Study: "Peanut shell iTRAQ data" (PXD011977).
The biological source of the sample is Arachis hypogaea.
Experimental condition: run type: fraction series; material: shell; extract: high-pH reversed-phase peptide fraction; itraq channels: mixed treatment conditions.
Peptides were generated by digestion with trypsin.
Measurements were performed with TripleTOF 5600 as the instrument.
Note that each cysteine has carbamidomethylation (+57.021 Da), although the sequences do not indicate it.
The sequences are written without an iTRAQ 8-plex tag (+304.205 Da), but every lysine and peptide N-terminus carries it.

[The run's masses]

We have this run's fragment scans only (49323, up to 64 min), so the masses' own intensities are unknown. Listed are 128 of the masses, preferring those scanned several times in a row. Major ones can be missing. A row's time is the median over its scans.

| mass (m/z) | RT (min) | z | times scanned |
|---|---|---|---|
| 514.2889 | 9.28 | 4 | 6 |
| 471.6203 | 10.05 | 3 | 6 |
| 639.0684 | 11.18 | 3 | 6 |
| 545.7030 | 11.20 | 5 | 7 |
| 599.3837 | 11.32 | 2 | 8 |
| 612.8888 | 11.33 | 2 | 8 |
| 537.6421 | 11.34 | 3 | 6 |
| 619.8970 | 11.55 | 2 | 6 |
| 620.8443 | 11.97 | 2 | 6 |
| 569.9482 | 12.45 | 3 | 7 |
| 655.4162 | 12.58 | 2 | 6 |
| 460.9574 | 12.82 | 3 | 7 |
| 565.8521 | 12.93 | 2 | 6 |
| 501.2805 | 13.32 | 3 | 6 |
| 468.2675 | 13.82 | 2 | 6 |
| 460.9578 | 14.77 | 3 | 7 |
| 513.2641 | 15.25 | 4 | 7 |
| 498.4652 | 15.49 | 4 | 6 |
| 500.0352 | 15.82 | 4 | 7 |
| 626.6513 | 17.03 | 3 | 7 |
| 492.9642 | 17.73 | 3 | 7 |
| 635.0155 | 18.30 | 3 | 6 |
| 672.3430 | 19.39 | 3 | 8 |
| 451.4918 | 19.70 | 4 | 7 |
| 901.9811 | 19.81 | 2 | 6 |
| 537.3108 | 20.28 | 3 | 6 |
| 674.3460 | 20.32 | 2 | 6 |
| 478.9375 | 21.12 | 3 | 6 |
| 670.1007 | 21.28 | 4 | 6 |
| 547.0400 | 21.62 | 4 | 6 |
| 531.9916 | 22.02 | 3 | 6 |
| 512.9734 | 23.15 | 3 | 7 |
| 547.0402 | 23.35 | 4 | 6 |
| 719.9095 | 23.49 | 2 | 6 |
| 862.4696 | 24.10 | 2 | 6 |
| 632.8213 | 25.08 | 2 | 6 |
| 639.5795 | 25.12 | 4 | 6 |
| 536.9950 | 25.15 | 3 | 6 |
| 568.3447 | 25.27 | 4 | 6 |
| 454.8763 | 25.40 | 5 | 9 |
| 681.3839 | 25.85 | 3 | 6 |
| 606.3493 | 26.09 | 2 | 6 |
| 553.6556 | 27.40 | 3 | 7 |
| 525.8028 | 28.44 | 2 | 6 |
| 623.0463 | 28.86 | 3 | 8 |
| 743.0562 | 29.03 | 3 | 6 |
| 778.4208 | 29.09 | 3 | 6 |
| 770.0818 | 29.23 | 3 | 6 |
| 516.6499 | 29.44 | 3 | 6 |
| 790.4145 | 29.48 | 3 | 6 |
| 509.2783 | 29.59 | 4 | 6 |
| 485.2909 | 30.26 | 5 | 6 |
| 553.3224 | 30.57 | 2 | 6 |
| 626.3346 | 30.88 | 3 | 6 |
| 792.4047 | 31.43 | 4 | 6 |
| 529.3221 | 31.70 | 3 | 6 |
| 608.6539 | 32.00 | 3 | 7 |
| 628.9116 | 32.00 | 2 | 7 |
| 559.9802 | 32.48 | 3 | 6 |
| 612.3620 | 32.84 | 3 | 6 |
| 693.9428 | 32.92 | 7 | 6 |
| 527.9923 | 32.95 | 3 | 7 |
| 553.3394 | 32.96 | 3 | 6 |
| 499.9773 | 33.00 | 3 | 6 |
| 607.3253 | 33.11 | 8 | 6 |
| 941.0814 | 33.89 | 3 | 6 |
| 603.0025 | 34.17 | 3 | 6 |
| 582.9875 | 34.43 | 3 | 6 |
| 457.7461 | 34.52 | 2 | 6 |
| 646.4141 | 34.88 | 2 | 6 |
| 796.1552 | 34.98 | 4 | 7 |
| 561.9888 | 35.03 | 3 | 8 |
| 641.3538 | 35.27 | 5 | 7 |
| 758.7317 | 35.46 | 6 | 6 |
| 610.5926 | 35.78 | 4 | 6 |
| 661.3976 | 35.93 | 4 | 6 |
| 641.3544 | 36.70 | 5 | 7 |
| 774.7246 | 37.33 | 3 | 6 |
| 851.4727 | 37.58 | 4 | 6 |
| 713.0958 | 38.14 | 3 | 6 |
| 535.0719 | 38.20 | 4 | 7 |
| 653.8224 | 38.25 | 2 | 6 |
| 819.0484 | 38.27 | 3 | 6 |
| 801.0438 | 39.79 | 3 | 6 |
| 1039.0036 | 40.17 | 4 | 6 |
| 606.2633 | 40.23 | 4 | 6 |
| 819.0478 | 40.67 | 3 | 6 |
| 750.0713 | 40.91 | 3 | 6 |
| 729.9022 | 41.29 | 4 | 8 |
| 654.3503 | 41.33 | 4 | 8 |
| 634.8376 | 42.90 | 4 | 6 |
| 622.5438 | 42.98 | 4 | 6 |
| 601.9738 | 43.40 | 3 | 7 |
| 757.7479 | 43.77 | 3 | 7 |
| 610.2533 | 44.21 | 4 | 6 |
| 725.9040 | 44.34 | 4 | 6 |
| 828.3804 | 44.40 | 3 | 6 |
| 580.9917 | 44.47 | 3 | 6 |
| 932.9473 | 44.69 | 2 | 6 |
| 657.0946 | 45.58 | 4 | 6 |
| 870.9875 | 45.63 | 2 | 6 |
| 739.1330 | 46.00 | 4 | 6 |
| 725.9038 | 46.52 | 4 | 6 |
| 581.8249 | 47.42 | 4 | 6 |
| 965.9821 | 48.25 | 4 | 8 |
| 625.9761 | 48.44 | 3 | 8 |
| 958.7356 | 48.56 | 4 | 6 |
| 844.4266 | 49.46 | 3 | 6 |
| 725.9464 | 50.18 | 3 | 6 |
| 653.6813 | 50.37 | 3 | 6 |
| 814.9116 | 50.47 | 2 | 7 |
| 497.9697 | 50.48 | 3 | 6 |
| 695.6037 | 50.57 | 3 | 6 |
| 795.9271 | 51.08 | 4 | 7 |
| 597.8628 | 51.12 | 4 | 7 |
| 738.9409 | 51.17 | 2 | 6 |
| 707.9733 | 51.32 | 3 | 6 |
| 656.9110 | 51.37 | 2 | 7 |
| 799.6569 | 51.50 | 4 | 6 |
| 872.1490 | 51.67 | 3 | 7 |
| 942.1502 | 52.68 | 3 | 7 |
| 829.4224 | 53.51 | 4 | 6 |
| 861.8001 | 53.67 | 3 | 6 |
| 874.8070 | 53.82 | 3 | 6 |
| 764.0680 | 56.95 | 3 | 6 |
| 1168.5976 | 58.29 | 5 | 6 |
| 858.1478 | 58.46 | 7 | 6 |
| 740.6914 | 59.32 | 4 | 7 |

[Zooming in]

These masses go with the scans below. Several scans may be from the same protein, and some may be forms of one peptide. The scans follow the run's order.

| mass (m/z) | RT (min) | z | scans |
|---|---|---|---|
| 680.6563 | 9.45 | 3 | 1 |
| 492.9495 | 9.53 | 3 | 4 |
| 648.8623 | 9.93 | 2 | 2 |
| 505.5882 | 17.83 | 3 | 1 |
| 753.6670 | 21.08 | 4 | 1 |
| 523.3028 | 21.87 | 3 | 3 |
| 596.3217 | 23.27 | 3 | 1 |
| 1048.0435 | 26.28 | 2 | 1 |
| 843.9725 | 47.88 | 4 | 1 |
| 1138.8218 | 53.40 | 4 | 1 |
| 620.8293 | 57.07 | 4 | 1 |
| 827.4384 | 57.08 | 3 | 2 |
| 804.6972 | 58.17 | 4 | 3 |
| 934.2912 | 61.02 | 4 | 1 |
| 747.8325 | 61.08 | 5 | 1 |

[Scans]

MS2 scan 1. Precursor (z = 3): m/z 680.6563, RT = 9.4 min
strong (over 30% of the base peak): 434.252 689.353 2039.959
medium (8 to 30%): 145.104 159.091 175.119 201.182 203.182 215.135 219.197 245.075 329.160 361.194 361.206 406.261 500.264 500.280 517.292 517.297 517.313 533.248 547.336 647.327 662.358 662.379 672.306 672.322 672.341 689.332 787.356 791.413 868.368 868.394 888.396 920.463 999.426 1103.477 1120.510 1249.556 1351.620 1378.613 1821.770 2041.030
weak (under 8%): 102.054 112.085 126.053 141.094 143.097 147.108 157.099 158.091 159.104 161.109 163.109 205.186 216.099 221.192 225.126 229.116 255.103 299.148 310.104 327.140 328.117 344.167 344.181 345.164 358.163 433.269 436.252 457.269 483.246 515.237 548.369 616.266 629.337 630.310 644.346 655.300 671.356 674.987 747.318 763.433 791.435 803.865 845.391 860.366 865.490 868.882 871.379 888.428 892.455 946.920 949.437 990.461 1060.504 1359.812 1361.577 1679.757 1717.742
Matched peaks: 175.119 y1 +R, 361.194 y2 +W, 517.297 y3 +R, 689.353 y5 +GD, 1120.510 y9, 1249.556 y10 +E, 1378.613 y11 +E, 747.318 y12^2 +D, 803.865 y13^2 +I, 434.252 b1 +E, 547.336 b2 +I, 662.358 b3 +D, 791.413 b4 +E, 920.463 b5 +E, 1351.620 b9, 1679.757 b12 +GDR, 158.091 y1-NH3, 344.167 y2-NH3, 500.280 y3-NH3, 672.322 y5-NH3, 787.356 y6-NH3, 888.396 y7-NH3, 1103.477 y9-NH3, 616.266 y10-H2O^2, 1361.577 y11-NH3, 644.346 b3-H2O, 406.261 a1, 892.455 a5, 674.987 precursor-NH3^3, 2039.959 precursor, 216.099 internal SQ, 245.075 internal DE, 358.163 internal IDE, 515.237 internal GDRW, 102.054 imm E, 159.091 imm W
Suggested sequence: EIDEESQTDGDRWR (confidence 99%)
Source protein: Ribulose bisphosphate carboxylase/oxygenase activase, chloroplastic (Ahy_A03g011375, A0A445DQJ5)

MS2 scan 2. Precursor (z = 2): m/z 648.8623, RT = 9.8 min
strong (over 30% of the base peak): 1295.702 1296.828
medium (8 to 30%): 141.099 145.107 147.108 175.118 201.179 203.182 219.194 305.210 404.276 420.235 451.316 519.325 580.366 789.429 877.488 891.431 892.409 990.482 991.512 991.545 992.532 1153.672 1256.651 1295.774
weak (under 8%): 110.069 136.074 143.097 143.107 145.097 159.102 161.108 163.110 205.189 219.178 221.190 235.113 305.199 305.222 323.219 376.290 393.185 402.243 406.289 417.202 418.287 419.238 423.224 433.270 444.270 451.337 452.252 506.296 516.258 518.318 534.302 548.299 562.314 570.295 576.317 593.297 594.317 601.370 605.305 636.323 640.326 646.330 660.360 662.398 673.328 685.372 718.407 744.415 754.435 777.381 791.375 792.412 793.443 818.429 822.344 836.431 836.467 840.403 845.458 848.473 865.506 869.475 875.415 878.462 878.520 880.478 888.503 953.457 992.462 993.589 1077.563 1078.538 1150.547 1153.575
Matched peaks: 175.118 y1 +R, 877.488 y8, 420.235 b1 +D, 548.299 b2 +Q, 718.407 b4 +IG, 789.429 b5 +A, 888.503 b6 +V, 136.074 imm Y, 305.210 intact tag
Suggested sequence: DQIGAVYAR (confidence 90%)
Source protein: Basic secretory protease (Ahy_B09g099976, A0A444XWF7)

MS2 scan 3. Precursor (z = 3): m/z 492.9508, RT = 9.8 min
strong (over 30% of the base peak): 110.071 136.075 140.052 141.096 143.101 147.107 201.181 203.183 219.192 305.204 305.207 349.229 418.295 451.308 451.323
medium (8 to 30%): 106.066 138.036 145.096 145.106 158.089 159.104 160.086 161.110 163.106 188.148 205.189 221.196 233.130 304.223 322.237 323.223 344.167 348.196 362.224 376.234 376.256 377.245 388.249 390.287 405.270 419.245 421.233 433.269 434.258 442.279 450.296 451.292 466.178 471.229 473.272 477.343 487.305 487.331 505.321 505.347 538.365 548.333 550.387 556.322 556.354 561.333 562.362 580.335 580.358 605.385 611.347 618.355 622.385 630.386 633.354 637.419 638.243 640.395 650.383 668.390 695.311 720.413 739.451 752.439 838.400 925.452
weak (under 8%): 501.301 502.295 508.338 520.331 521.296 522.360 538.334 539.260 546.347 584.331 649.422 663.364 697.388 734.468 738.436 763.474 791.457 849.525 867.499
Matched peaks: 451.323 y1 +K, 580.358 y2 +E, 738.436 y4 +GT, 418.295 b1 +L, 505.321 b2 +S, 668.390 b3 +Y, 720.413 y4-H2O, 791.457 y5-H2O, 650.383 b3-H2O, 477.343 a2, 640.395 a3, 136.075 imm Y
Suggested sequence: LSYAGTEK (confidence 98%)
Source protein: Uncharacterized protein (Ahy_A01g001768, A0A445EPD7)

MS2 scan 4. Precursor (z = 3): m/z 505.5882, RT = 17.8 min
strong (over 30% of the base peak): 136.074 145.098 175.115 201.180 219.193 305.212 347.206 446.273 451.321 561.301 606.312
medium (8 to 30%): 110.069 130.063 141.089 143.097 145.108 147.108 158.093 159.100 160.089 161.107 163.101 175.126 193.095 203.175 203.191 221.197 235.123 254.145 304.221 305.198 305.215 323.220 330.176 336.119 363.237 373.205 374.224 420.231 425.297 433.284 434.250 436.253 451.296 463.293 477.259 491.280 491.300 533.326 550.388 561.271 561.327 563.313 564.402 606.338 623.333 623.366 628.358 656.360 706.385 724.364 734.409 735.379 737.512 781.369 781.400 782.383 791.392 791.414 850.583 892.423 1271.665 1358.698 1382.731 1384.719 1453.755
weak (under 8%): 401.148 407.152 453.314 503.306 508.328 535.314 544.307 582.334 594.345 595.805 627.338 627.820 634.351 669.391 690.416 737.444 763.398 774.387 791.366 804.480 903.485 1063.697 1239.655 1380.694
Matched peaks: 347.206 y3 +TAR, 446.273 y4 +V, 561.301 y5 +D, 724.364 y6 +Y, 781.369 y7 +G, 491.300 b1 +W, 606.312 b2 +D, 791.392 b4 +QG, 158.093 y1-NH3, 330.176 y3-NH3, 892.423 y8-NH3, 774.387 b4-NH3, 463.293 a1, 706.385 a3, 336.119 internal GYD, 136.074 imm Y, 305.212 intact tag
Suggested sequence: WDQGYDVTAR (confidence 99%)
Source protein: Basic secretory protease (Ahy_B09g099976, A0A444XWF7)

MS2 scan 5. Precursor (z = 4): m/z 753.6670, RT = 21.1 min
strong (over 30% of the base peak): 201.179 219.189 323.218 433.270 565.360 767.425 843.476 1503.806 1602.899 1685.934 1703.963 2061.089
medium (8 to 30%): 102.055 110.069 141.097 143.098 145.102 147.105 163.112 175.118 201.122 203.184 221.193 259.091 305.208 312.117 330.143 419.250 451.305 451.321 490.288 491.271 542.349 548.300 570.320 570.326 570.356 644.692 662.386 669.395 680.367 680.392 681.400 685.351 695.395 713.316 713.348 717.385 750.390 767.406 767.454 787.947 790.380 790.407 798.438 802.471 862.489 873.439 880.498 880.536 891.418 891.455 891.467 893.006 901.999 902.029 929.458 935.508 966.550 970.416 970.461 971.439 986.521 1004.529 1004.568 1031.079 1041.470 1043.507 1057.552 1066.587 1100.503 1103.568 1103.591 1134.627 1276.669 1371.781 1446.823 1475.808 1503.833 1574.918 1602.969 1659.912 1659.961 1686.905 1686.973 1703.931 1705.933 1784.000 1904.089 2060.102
Matched peaks: no assignments
Suggested sequence: no peptide assigned

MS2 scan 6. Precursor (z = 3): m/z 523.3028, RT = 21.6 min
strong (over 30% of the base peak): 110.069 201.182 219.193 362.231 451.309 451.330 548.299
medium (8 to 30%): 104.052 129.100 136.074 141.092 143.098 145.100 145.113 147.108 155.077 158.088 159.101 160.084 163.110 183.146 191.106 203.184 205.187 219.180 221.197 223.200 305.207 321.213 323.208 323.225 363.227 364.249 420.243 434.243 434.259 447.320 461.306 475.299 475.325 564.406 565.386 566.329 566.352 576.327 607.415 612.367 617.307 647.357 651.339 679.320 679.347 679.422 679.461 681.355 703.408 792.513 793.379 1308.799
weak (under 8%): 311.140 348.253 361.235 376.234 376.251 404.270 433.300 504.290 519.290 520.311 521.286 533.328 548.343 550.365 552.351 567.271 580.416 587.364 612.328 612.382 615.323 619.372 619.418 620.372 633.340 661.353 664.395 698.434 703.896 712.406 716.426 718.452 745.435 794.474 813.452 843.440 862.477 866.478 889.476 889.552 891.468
Matched peaks: 566.352 y2 +DK, 679.422 y3 +L, 792.513 y4 +L, 889.552 y5 +P, 434.259 b1 +E, 548.299 b2 +N, 679.347 b3 +M, 889.476 b5 +PL, 548.343 y2-H2O, 520.311 a2, 651.339 a3, 104.052 imm M
Suggested sequence: ENMPLLDK (confidence 80%)
Source protein: Uncharacterized protein (Ahy_A01g001768, A0A445EPD7), if the peptide is right

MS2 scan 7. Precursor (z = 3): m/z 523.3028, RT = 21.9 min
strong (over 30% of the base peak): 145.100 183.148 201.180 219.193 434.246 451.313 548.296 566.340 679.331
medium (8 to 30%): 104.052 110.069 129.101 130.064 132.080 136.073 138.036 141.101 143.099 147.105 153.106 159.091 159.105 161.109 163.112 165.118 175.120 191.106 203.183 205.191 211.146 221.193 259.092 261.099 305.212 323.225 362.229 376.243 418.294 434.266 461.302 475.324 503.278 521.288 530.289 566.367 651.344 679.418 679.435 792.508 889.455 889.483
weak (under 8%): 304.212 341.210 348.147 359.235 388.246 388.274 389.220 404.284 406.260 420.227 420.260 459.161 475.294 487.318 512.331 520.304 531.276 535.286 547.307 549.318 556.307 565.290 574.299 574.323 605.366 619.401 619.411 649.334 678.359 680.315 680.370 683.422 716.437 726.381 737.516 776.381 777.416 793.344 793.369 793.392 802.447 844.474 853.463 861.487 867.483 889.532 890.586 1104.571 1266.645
Matched peaks: 451.313 y1 +K, 566.340 y2 +D, 679.435 y3 +L, 792.508 y4 +L, 434.246 b1 +E, 548.296 b2 +N, 679.331 b3 +M, 776.381 b4 +P, 889.483 b5 +L, 549.318 y2-NH3, 388.246 y4-NH3^2, 530.289 b2-H2O, 531.276 b2-NH3, 406.260 a1, 520.304 a2, 651.344 a3, 104.052 imm M, 305.212 intact tag
Suggested sequence: ENMPLLDK (confidence 90%)
Source protein: Uncharacterized protein (Ahy_A01g001768, A0A445EPD7)

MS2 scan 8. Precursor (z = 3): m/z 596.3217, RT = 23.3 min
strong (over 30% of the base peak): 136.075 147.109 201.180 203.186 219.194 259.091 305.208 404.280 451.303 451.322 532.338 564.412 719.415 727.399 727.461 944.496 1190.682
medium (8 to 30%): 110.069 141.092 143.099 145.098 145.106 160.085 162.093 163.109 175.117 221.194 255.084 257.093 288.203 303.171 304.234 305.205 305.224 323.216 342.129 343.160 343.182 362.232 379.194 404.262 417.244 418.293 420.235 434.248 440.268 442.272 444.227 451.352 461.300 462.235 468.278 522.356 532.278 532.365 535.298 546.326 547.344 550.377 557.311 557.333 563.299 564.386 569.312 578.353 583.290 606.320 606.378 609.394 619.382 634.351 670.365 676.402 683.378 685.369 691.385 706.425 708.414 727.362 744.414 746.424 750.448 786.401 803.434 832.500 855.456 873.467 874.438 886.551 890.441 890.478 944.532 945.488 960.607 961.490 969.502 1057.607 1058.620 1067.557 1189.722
Matched peaks: 175.117 y1 +R, 288.203 y2 +I, 417.244 y3 +E, 532.278 y4 +D, 803.434 y7 +GTL, 890.441 y8 +S, 961.490 y9 +A, 468.278 b1 +Y, 569.312 b2 +T, 670.365 b3 +T, 727.399 b4 +G, 786.401 y7-NH3, 136.075 imm Y
Suggested sequence: YTTGVASGTLDEIR (confidence 90%)
Source protein: Protein MOR1 (Ahy_A09g041405, A0A445BCP2)

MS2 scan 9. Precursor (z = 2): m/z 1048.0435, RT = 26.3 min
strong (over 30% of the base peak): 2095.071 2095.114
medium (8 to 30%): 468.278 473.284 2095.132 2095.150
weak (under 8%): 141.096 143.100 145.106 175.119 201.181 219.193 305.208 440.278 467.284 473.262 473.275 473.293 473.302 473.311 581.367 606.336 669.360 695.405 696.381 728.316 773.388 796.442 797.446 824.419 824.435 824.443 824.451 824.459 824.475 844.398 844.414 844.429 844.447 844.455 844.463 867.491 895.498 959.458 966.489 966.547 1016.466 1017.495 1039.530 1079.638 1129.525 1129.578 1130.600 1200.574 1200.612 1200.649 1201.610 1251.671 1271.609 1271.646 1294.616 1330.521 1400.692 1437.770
Matched peaks: 175.119 y1 +R, 473.284 y4 +AIN, 773.388 y7 +NAD, 844.429 y8 +A, 959.458 y9 +D, 1016.466 y10 +G, 1129.578 y11 +L, 1200.612 y12 +A, 1271.646 y13 +A, 1400.692 y14 +E, 468.278 b1 +Y, 581.367 b2 +L, 695.405 b3 +N, 824.443 b4 +E, 895.498 b5 +A, 1251.671 b9, 440.278 a1, 867.491 a5, 1039.530 precursor-NH3^2, 2095.071 precursor
Suggested sequence: YLNEAALGDANADAINR (confidence 99%)
Source protein: Ribulose bisphosphate carboxylase/oxygenase activase, chloroplastic (Ahy_A03g011375, A0A445DQJ5)

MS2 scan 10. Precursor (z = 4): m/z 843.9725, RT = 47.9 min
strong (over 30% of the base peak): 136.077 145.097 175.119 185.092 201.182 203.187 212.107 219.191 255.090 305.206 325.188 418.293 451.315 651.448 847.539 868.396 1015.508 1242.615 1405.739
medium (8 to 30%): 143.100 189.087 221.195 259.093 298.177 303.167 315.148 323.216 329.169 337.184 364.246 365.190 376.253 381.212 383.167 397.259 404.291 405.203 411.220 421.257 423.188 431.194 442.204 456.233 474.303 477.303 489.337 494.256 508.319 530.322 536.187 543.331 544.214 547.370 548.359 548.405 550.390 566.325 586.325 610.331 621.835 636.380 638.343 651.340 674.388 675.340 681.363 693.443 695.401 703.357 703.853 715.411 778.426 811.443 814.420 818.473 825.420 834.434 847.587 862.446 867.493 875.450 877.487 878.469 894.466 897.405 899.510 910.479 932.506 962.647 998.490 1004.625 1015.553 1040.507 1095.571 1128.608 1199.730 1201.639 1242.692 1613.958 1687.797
Matched peaks: 451.315 y1 +K, 550.390 y2 +V, 847.539 y5 +PVT, 586.325 b3 +GSH, 337.184 b4^2 +S, 1015.508 b7 +IND, 1128.608 b8 +L, 1242.615 b9 +N, 621.835 b9^2, 703.357 b10^2 +Y, 998.490 b7-NH3, 136.077 imm Y, 703.853 b10^2+i
Suggested sequence: GSHSINDLNYPSITLPNLGLDPVTVK (confidence 90%)
Source protein: Subtilisin-like protease (Ahy_B04g073476, A0A444ZQH8)

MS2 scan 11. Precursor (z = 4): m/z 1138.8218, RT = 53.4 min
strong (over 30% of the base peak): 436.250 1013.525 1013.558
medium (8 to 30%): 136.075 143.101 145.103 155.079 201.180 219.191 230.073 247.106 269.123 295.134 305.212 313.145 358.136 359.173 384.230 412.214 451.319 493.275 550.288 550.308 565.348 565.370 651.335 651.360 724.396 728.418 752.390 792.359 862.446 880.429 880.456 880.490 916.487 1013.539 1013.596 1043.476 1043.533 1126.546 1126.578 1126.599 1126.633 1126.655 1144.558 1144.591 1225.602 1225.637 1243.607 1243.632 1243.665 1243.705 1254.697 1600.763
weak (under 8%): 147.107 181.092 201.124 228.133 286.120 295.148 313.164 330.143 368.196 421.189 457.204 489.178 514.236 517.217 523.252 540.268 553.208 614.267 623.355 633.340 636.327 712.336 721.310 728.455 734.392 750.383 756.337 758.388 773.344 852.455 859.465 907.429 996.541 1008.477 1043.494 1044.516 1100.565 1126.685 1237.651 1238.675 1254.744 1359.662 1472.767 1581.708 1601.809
Matched peaks: 451.319 y1 +K, 565.370 y2 +N, 728.418 y3 +Y, 859.465 y4 +M, 916.487 y5 +G, 1013.539 y6 +P, 1126.633 y7 +L, 1254.697 y8 +Q, 734.392 y10^2 +NV, 436.250 b1 +M, 493.275 b2 +G, 550.288 b3 +G, 651.335 b4 +T, 752.390 b5 +T, 880.456 b6 +Q, 1043.533 b7 +Y, 1144.558 b8 +T, 1243.632 b9 +V, 1237.651 y8-NH3, 633.340 b4-H2O, 862.446 b6-H2O, 1126.546 b8-H2O, 1225.602 b9-H2O, 724.396 a5, 852.455 a6, 286.120 internal PGM, 359.173 internal QMV, 136.075 imm Y, 305.212 intact tag
Suggested sequence: MGGTTQYTVNNQMVNATLMNIADNPTNVQLPGMYNK (confidence 99%)
Source protein: Ribulose bisphosphate carboxylase/oxygenase activase, chloroplastic (Ahy_A03g011375, A0A445DQJ5)

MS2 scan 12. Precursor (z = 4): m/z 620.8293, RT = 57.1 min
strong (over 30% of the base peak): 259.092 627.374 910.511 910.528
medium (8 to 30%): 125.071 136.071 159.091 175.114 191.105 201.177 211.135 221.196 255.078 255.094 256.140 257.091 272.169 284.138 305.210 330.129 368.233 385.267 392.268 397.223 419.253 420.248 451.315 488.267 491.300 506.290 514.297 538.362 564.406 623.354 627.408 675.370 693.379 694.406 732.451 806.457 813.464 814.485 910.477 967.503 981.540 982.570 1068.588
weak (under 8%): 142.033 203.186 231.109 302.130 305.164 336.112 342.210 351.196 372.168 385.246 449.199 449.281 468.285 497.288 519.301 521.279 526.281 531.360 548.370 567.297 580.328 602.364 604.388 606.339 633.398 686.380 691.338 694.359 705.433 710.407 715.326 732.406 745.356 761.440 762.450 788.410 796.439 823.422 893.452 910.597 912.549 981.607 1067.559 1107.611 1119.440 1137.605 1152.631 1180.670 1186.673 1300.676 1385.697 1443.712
Matched peaks: 623.354 y5, 694.406 y6 +A, 823.422 y7 +E, 910.477 y8 +S, 967.503 y9 +G, 1137.605 y11 +GI, 1300.676 y12 +Y, 419.253 b1 +N, 506.290 b2 +S, 732.451 b4 +LL, 1067.559 b7 +YGD, 1180.670 b8 +L, 305.164 y2-NH3, 519.301 y4-NH3, 606.339 y5-NH3, 893.452 y8-NH3
Suggested sequence: NSLLYGDLYGIGSEASTIFR (confidence 90%)
Source protein: Uncharacterized protein (Ahy_A01g001768, A0A445EPD7)

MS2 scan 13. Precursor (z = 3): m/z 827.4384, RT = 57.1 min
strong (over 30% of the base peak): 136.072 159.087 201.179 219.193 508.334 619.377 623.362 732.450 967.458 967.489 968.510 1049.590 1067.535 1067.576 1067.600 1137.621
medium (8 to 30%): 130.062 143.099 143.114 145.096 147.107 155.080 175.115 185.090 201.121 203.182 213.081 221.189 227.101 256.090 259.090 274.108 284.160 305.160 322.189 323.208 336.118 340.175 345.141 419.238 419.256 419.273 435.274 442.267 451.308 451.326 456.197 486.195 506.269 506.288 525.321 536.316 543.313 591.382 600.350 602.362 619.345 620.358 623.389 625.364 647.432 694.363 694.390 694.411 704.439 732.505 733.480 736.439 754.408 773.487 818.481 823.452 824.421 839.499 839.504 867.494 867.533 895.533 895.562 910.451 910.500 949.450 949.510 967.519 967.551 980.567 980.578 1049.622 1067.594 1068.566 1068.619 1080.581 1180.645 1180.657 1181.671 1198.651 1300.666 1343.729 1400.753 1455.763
The same neutral mass as scan 12, at another charge and at about the same time. Recurring here: scan 12's b2, b4, b7, b8, y5, y6, y9 and y12.
Matched peaks: 322.189 y2 +FR, 435.274 y3 +I, 536.316 y4 +T, 623.362 y5 +S, 694.390 y6 +A, 910.451 y8 +SE, 967.489 y9 +G, 1080.581 y10 +I, 1300.666 y12 +YG, 419.256 b1 +N, 506.288 b2 +S, 619.377 b3 +L, 732.450 b4 +L, 895.533 b5 +Y, 1067.576 b7 +GD, 1180.657 b8 +L, 1343.729 b9 +Y, 1400.753 b10 +G, 305.160 y2-NH3, 591.382 a3, 867.533 a5, 345.141 internal GSEA
Suggested sequence: NSLLYGDLYGIGSEASTIFR (confidence 99%)
Source protein: Uncharacterized protein (Ahy_A01g001768, A0A445EPD7)

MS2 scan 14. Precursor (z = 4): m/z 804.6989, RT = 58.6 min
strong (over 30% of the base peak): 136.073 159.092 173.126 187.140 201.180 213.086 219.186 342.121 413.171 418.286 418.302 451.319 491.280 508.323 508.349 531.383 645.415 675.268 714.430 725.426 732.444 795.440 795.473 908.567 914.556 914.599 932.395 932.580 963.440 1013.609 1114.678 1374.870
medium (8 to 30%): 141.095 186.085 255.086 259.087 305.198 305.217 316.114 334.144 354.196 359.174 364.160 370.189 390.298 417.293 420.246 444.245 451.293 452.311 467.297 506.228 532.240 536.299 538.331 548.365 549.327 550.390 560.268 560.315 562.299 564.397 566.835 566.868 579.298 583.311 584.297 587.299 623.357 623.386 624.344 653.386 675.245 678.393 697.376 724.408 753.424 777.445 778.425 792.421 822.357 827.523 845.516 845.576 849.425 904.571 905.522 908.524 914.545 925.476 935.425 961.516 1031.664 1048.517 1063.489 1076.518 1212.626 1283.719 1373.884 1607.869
Matched peaks: 451.319 y1 +K, 508.349 y2 +G, 623.357 y3 +D, 724.408 y4 +T, 795.440 y5 +A, 908.524 y6 +L, 1283.719 y9 +DFI, 418.302 b1 +I, 531.383 b2 +I, 645.415 b4 +GG, 732.444 b5 +S, 932.580 b7 +LS, 354.196 y4-NH3^2, 777.445 y5-H2O, 778.425 y5-NH3, 827.523 b6-H2O, 914.556 b7-H2O, 1114.678 b9-H2O, 390.298 a1, 904.571 a7, 316.114 internal DEA
Suggested sequence: IIGGSLSVTLQPDEAFDFILATDGK (confidence 99%)
Source protein: Subtilisin-like protease (Ahy_B04g073476, A0A444ZQH8)

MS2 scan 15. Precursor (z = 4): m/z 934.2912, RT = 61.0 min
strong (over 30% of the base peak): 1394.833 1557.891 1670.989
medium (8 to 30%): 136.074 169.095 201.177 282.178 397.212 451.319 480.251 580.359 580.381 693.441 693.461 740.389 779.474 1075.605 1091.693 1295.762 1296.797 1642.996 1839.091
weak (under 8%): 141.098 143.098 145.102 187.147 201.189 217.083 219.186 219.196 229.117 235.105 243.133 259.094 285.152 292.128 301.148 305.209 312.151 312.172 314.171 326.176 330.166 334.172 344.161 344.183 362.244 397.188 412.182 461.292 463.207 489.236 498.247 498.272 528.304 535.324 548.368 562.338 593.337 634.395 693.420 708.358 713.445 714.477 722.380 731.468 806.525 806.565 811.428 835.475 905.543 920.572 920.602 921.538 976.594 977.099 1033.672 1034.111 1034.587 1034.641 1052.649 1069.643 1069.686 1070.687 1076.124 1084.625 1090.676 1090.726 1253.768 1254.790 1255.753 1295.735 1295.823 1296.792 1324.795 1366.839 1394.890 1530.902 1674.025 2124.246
Matched peaks: 451.319 y1 +K, 580.359 y2 +E, 693.441 y3 +I, 806.525 y4 +L, 920.572 y5 +N, 1033.672 y6 +I, 1090.676 y7 +G, 1324.795 y9 +AY, 1069.686 b7, 1295.762 b9 +PE, 1394.833 b10 +V, 1557.891 b11 +Y, 1670.989 b12 +I, 1839.091 b14 +PA, 976.594 b15^2 +L, 1034.111 b16^2 +D, 1084.625 b17^2 +T, 1052.649 b7-NH3, 1075.605 b17-H2O^2, 1076.124 b17-NH3^2, 1366.839 a10, 1642.996 a12, 217.083 internal DT, 243.133 internal LE, 292.128 internal AYG, 314.171 internal IEA, 330.166 internal LDT, 344.183 internal TIE, 397.212 internal PALD, 489.236 internal PEVY, 136.074 imm Y, 977.099 b15^2+i, 1070.687 b7+i
Suggested sequence: GVLRPLEPEVYIPALDTIEAYGINLIEK (confidence 99%)
Source protein: Uncharacterized protein (Ahy_A01g001768, A0A445EPD7)

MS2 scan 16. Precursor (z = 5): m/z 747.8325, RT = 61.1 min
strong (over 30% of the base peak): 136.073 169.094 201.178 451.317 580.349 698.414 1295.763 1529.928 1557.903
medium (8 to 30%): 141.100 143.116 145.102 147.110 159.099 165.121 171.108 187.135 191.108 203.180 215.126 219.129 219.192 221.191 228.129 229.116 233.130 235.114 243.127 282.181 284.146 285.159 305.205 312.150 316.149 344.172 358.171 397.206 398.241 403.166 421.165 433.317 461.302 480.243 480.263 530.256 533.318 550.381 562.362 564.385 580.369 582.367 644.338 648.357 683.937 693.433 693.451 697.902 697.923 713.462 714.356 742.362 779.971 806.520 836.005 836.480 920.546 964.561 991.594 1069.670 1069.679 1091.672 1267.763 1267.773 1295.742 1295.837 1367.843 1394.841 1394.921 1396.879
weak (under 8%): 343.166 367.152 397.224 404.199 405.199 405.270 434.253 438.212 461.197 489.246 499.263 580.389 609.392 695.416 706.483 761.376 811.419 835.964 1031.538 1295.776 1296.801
Against scan 15, this peptide measures about 0.99 Da heavier. The peaks in common include that scan's b7, b9, b10, b11, y1, y2, y3 and y4. Shifted by that mass: that scan's y7 to 1091.672.
Matched peaks: 451.317 y1 +K, 580.369 y2 +E, 693.451 y3 +I, 806.520 y4 +L, 1091.672 y7 +GIN[Deamidated], 461.302 b2 +GV, 1069.670 b7, 1295.763 b9 +PE, 1394.841 b10 +V, 697.923 b10^2, 1557.903 b11 +Y, 836.005 b12^2 +I, 562.362 y2-H2O, 713.462 b4-NH3, 405.270 b5-H2O^2, 433.317 a2, 1267.773 a9, 282.181 internal IPA, 136.073 imm Y
Suggested sequence: GVLRPLEPEVYIPALDTIEAYGIN[Deamidated]LIEK (confidence 50%) or GVLRPLEPEVYIPALDTIEAYGINLIEK with an M+1 precursor (confidence 40%)
The extra dalton could be deamidation or an isotope peak.
Source protein: Uncharacterized protein (Ahy_A01g001768, A0A445EPD7)

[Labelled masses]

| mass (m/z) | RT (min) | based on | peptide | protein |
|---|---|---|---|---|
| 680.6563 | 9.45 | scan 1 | EIDEESQTDGDRWR | Ribulose bisphosphate carboxylase/oxygenase activase, chloroplastic (A0A445DQJ5) |
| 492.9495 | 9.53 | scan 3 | LSYAGTEK | Uncharacterized protein (A0A445EPD7) |
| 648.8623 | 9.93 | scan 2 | DQIGAVYAR | Basic secretory protease (A0A444XWF7) |
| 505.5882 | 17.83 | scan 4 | WDQGYDVTAR | Basic secretory protease (A0A444XWF7) |
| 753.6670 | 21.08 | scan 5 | not assigned | - |
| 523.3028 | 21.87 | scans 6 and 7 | ENMPLLDK | Uncharacterized protein (A0A445EPD7) |
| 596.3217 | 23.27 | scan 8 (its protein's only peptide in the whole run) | YTTGVASGTLDEIR | Protein MOR1 (A0A445BCP2) (rests on one peptide) |
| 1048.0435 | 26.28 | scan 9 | YLNEAALGDANADAINR | Ribulose bisphosphate carboxylase/oxygenase activase, chloroplastic (A0A445DQJ5) |
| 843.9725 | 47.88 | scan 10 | GSHSINDLNYPSITLPNLGLDPVTVK | Subtilisin-like protease (A0A444ZQH8) |
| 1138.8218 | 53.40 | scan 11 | MGGTTQYTVNNQMVNATLMNIADNPTNVQLPGMYNK | Ribulose bisphosphate carboxylase/oxygenase activase, chloroplastic (A0A445DQJ5) |
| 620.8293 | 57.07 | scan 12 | NSLLYGDLYGIGSEASTIFR | Uncharacterized protein (A0A445EPD7) |
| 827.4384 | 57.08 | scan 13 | NSLLYGDLYGIGSEASTIFR | Uncharacterized protein (A0A445EPD7) |
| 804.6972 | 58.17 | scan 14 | IIGGSLSVTLQPDEAFDFILATDGK | Subtilisin-like protease (A0A444ZQH8) |
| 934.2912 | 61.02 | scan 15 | GVLRPLEPEVYIPALDTIEAYGINLIEK | Uncharacterized protein (A0A445EPD7) |
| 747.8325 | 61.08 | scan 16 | GVLRPLEPEVYIPALDTIEAYGIN[Deamidated]LIEK (uncertain) | Uncharacterized protein (A0A445EPD7) |

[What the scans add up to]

- Scans 1, 9 and 11: 3 peptides of Ribulose bisphosphate carboxylase/oxygenase activase, chloroplastic (Ahy_A03g011375, A0A445DQJ5). These scans cover residues 135-148, 300-335 and 479-495 of its 503 residues.
- Scans 2 and 4: 2 peptides of Basic secretory protease (Ahy_B09g099976, A0A444XWF7). These scans cover residues 47-55 and 172-181 of its 233 residues.
- Scans 3, 7, 12, 13, 15 and 16: 4 peptides of Uncharacterized protein (Ahy_A01g001768, A0A445EPD7). These scans cover residues 165-172, 896-915, 1035-1042 and 1107-1134 of its 1136 residues. Scan 6 may belong here too.
- Scans 10 and 14: 2 peptides of Subtilisin-like protease (Ahy_B04g073476, A0A444ZQH8). These scans cover residues 369-393 and 693-718 of its 798 residues.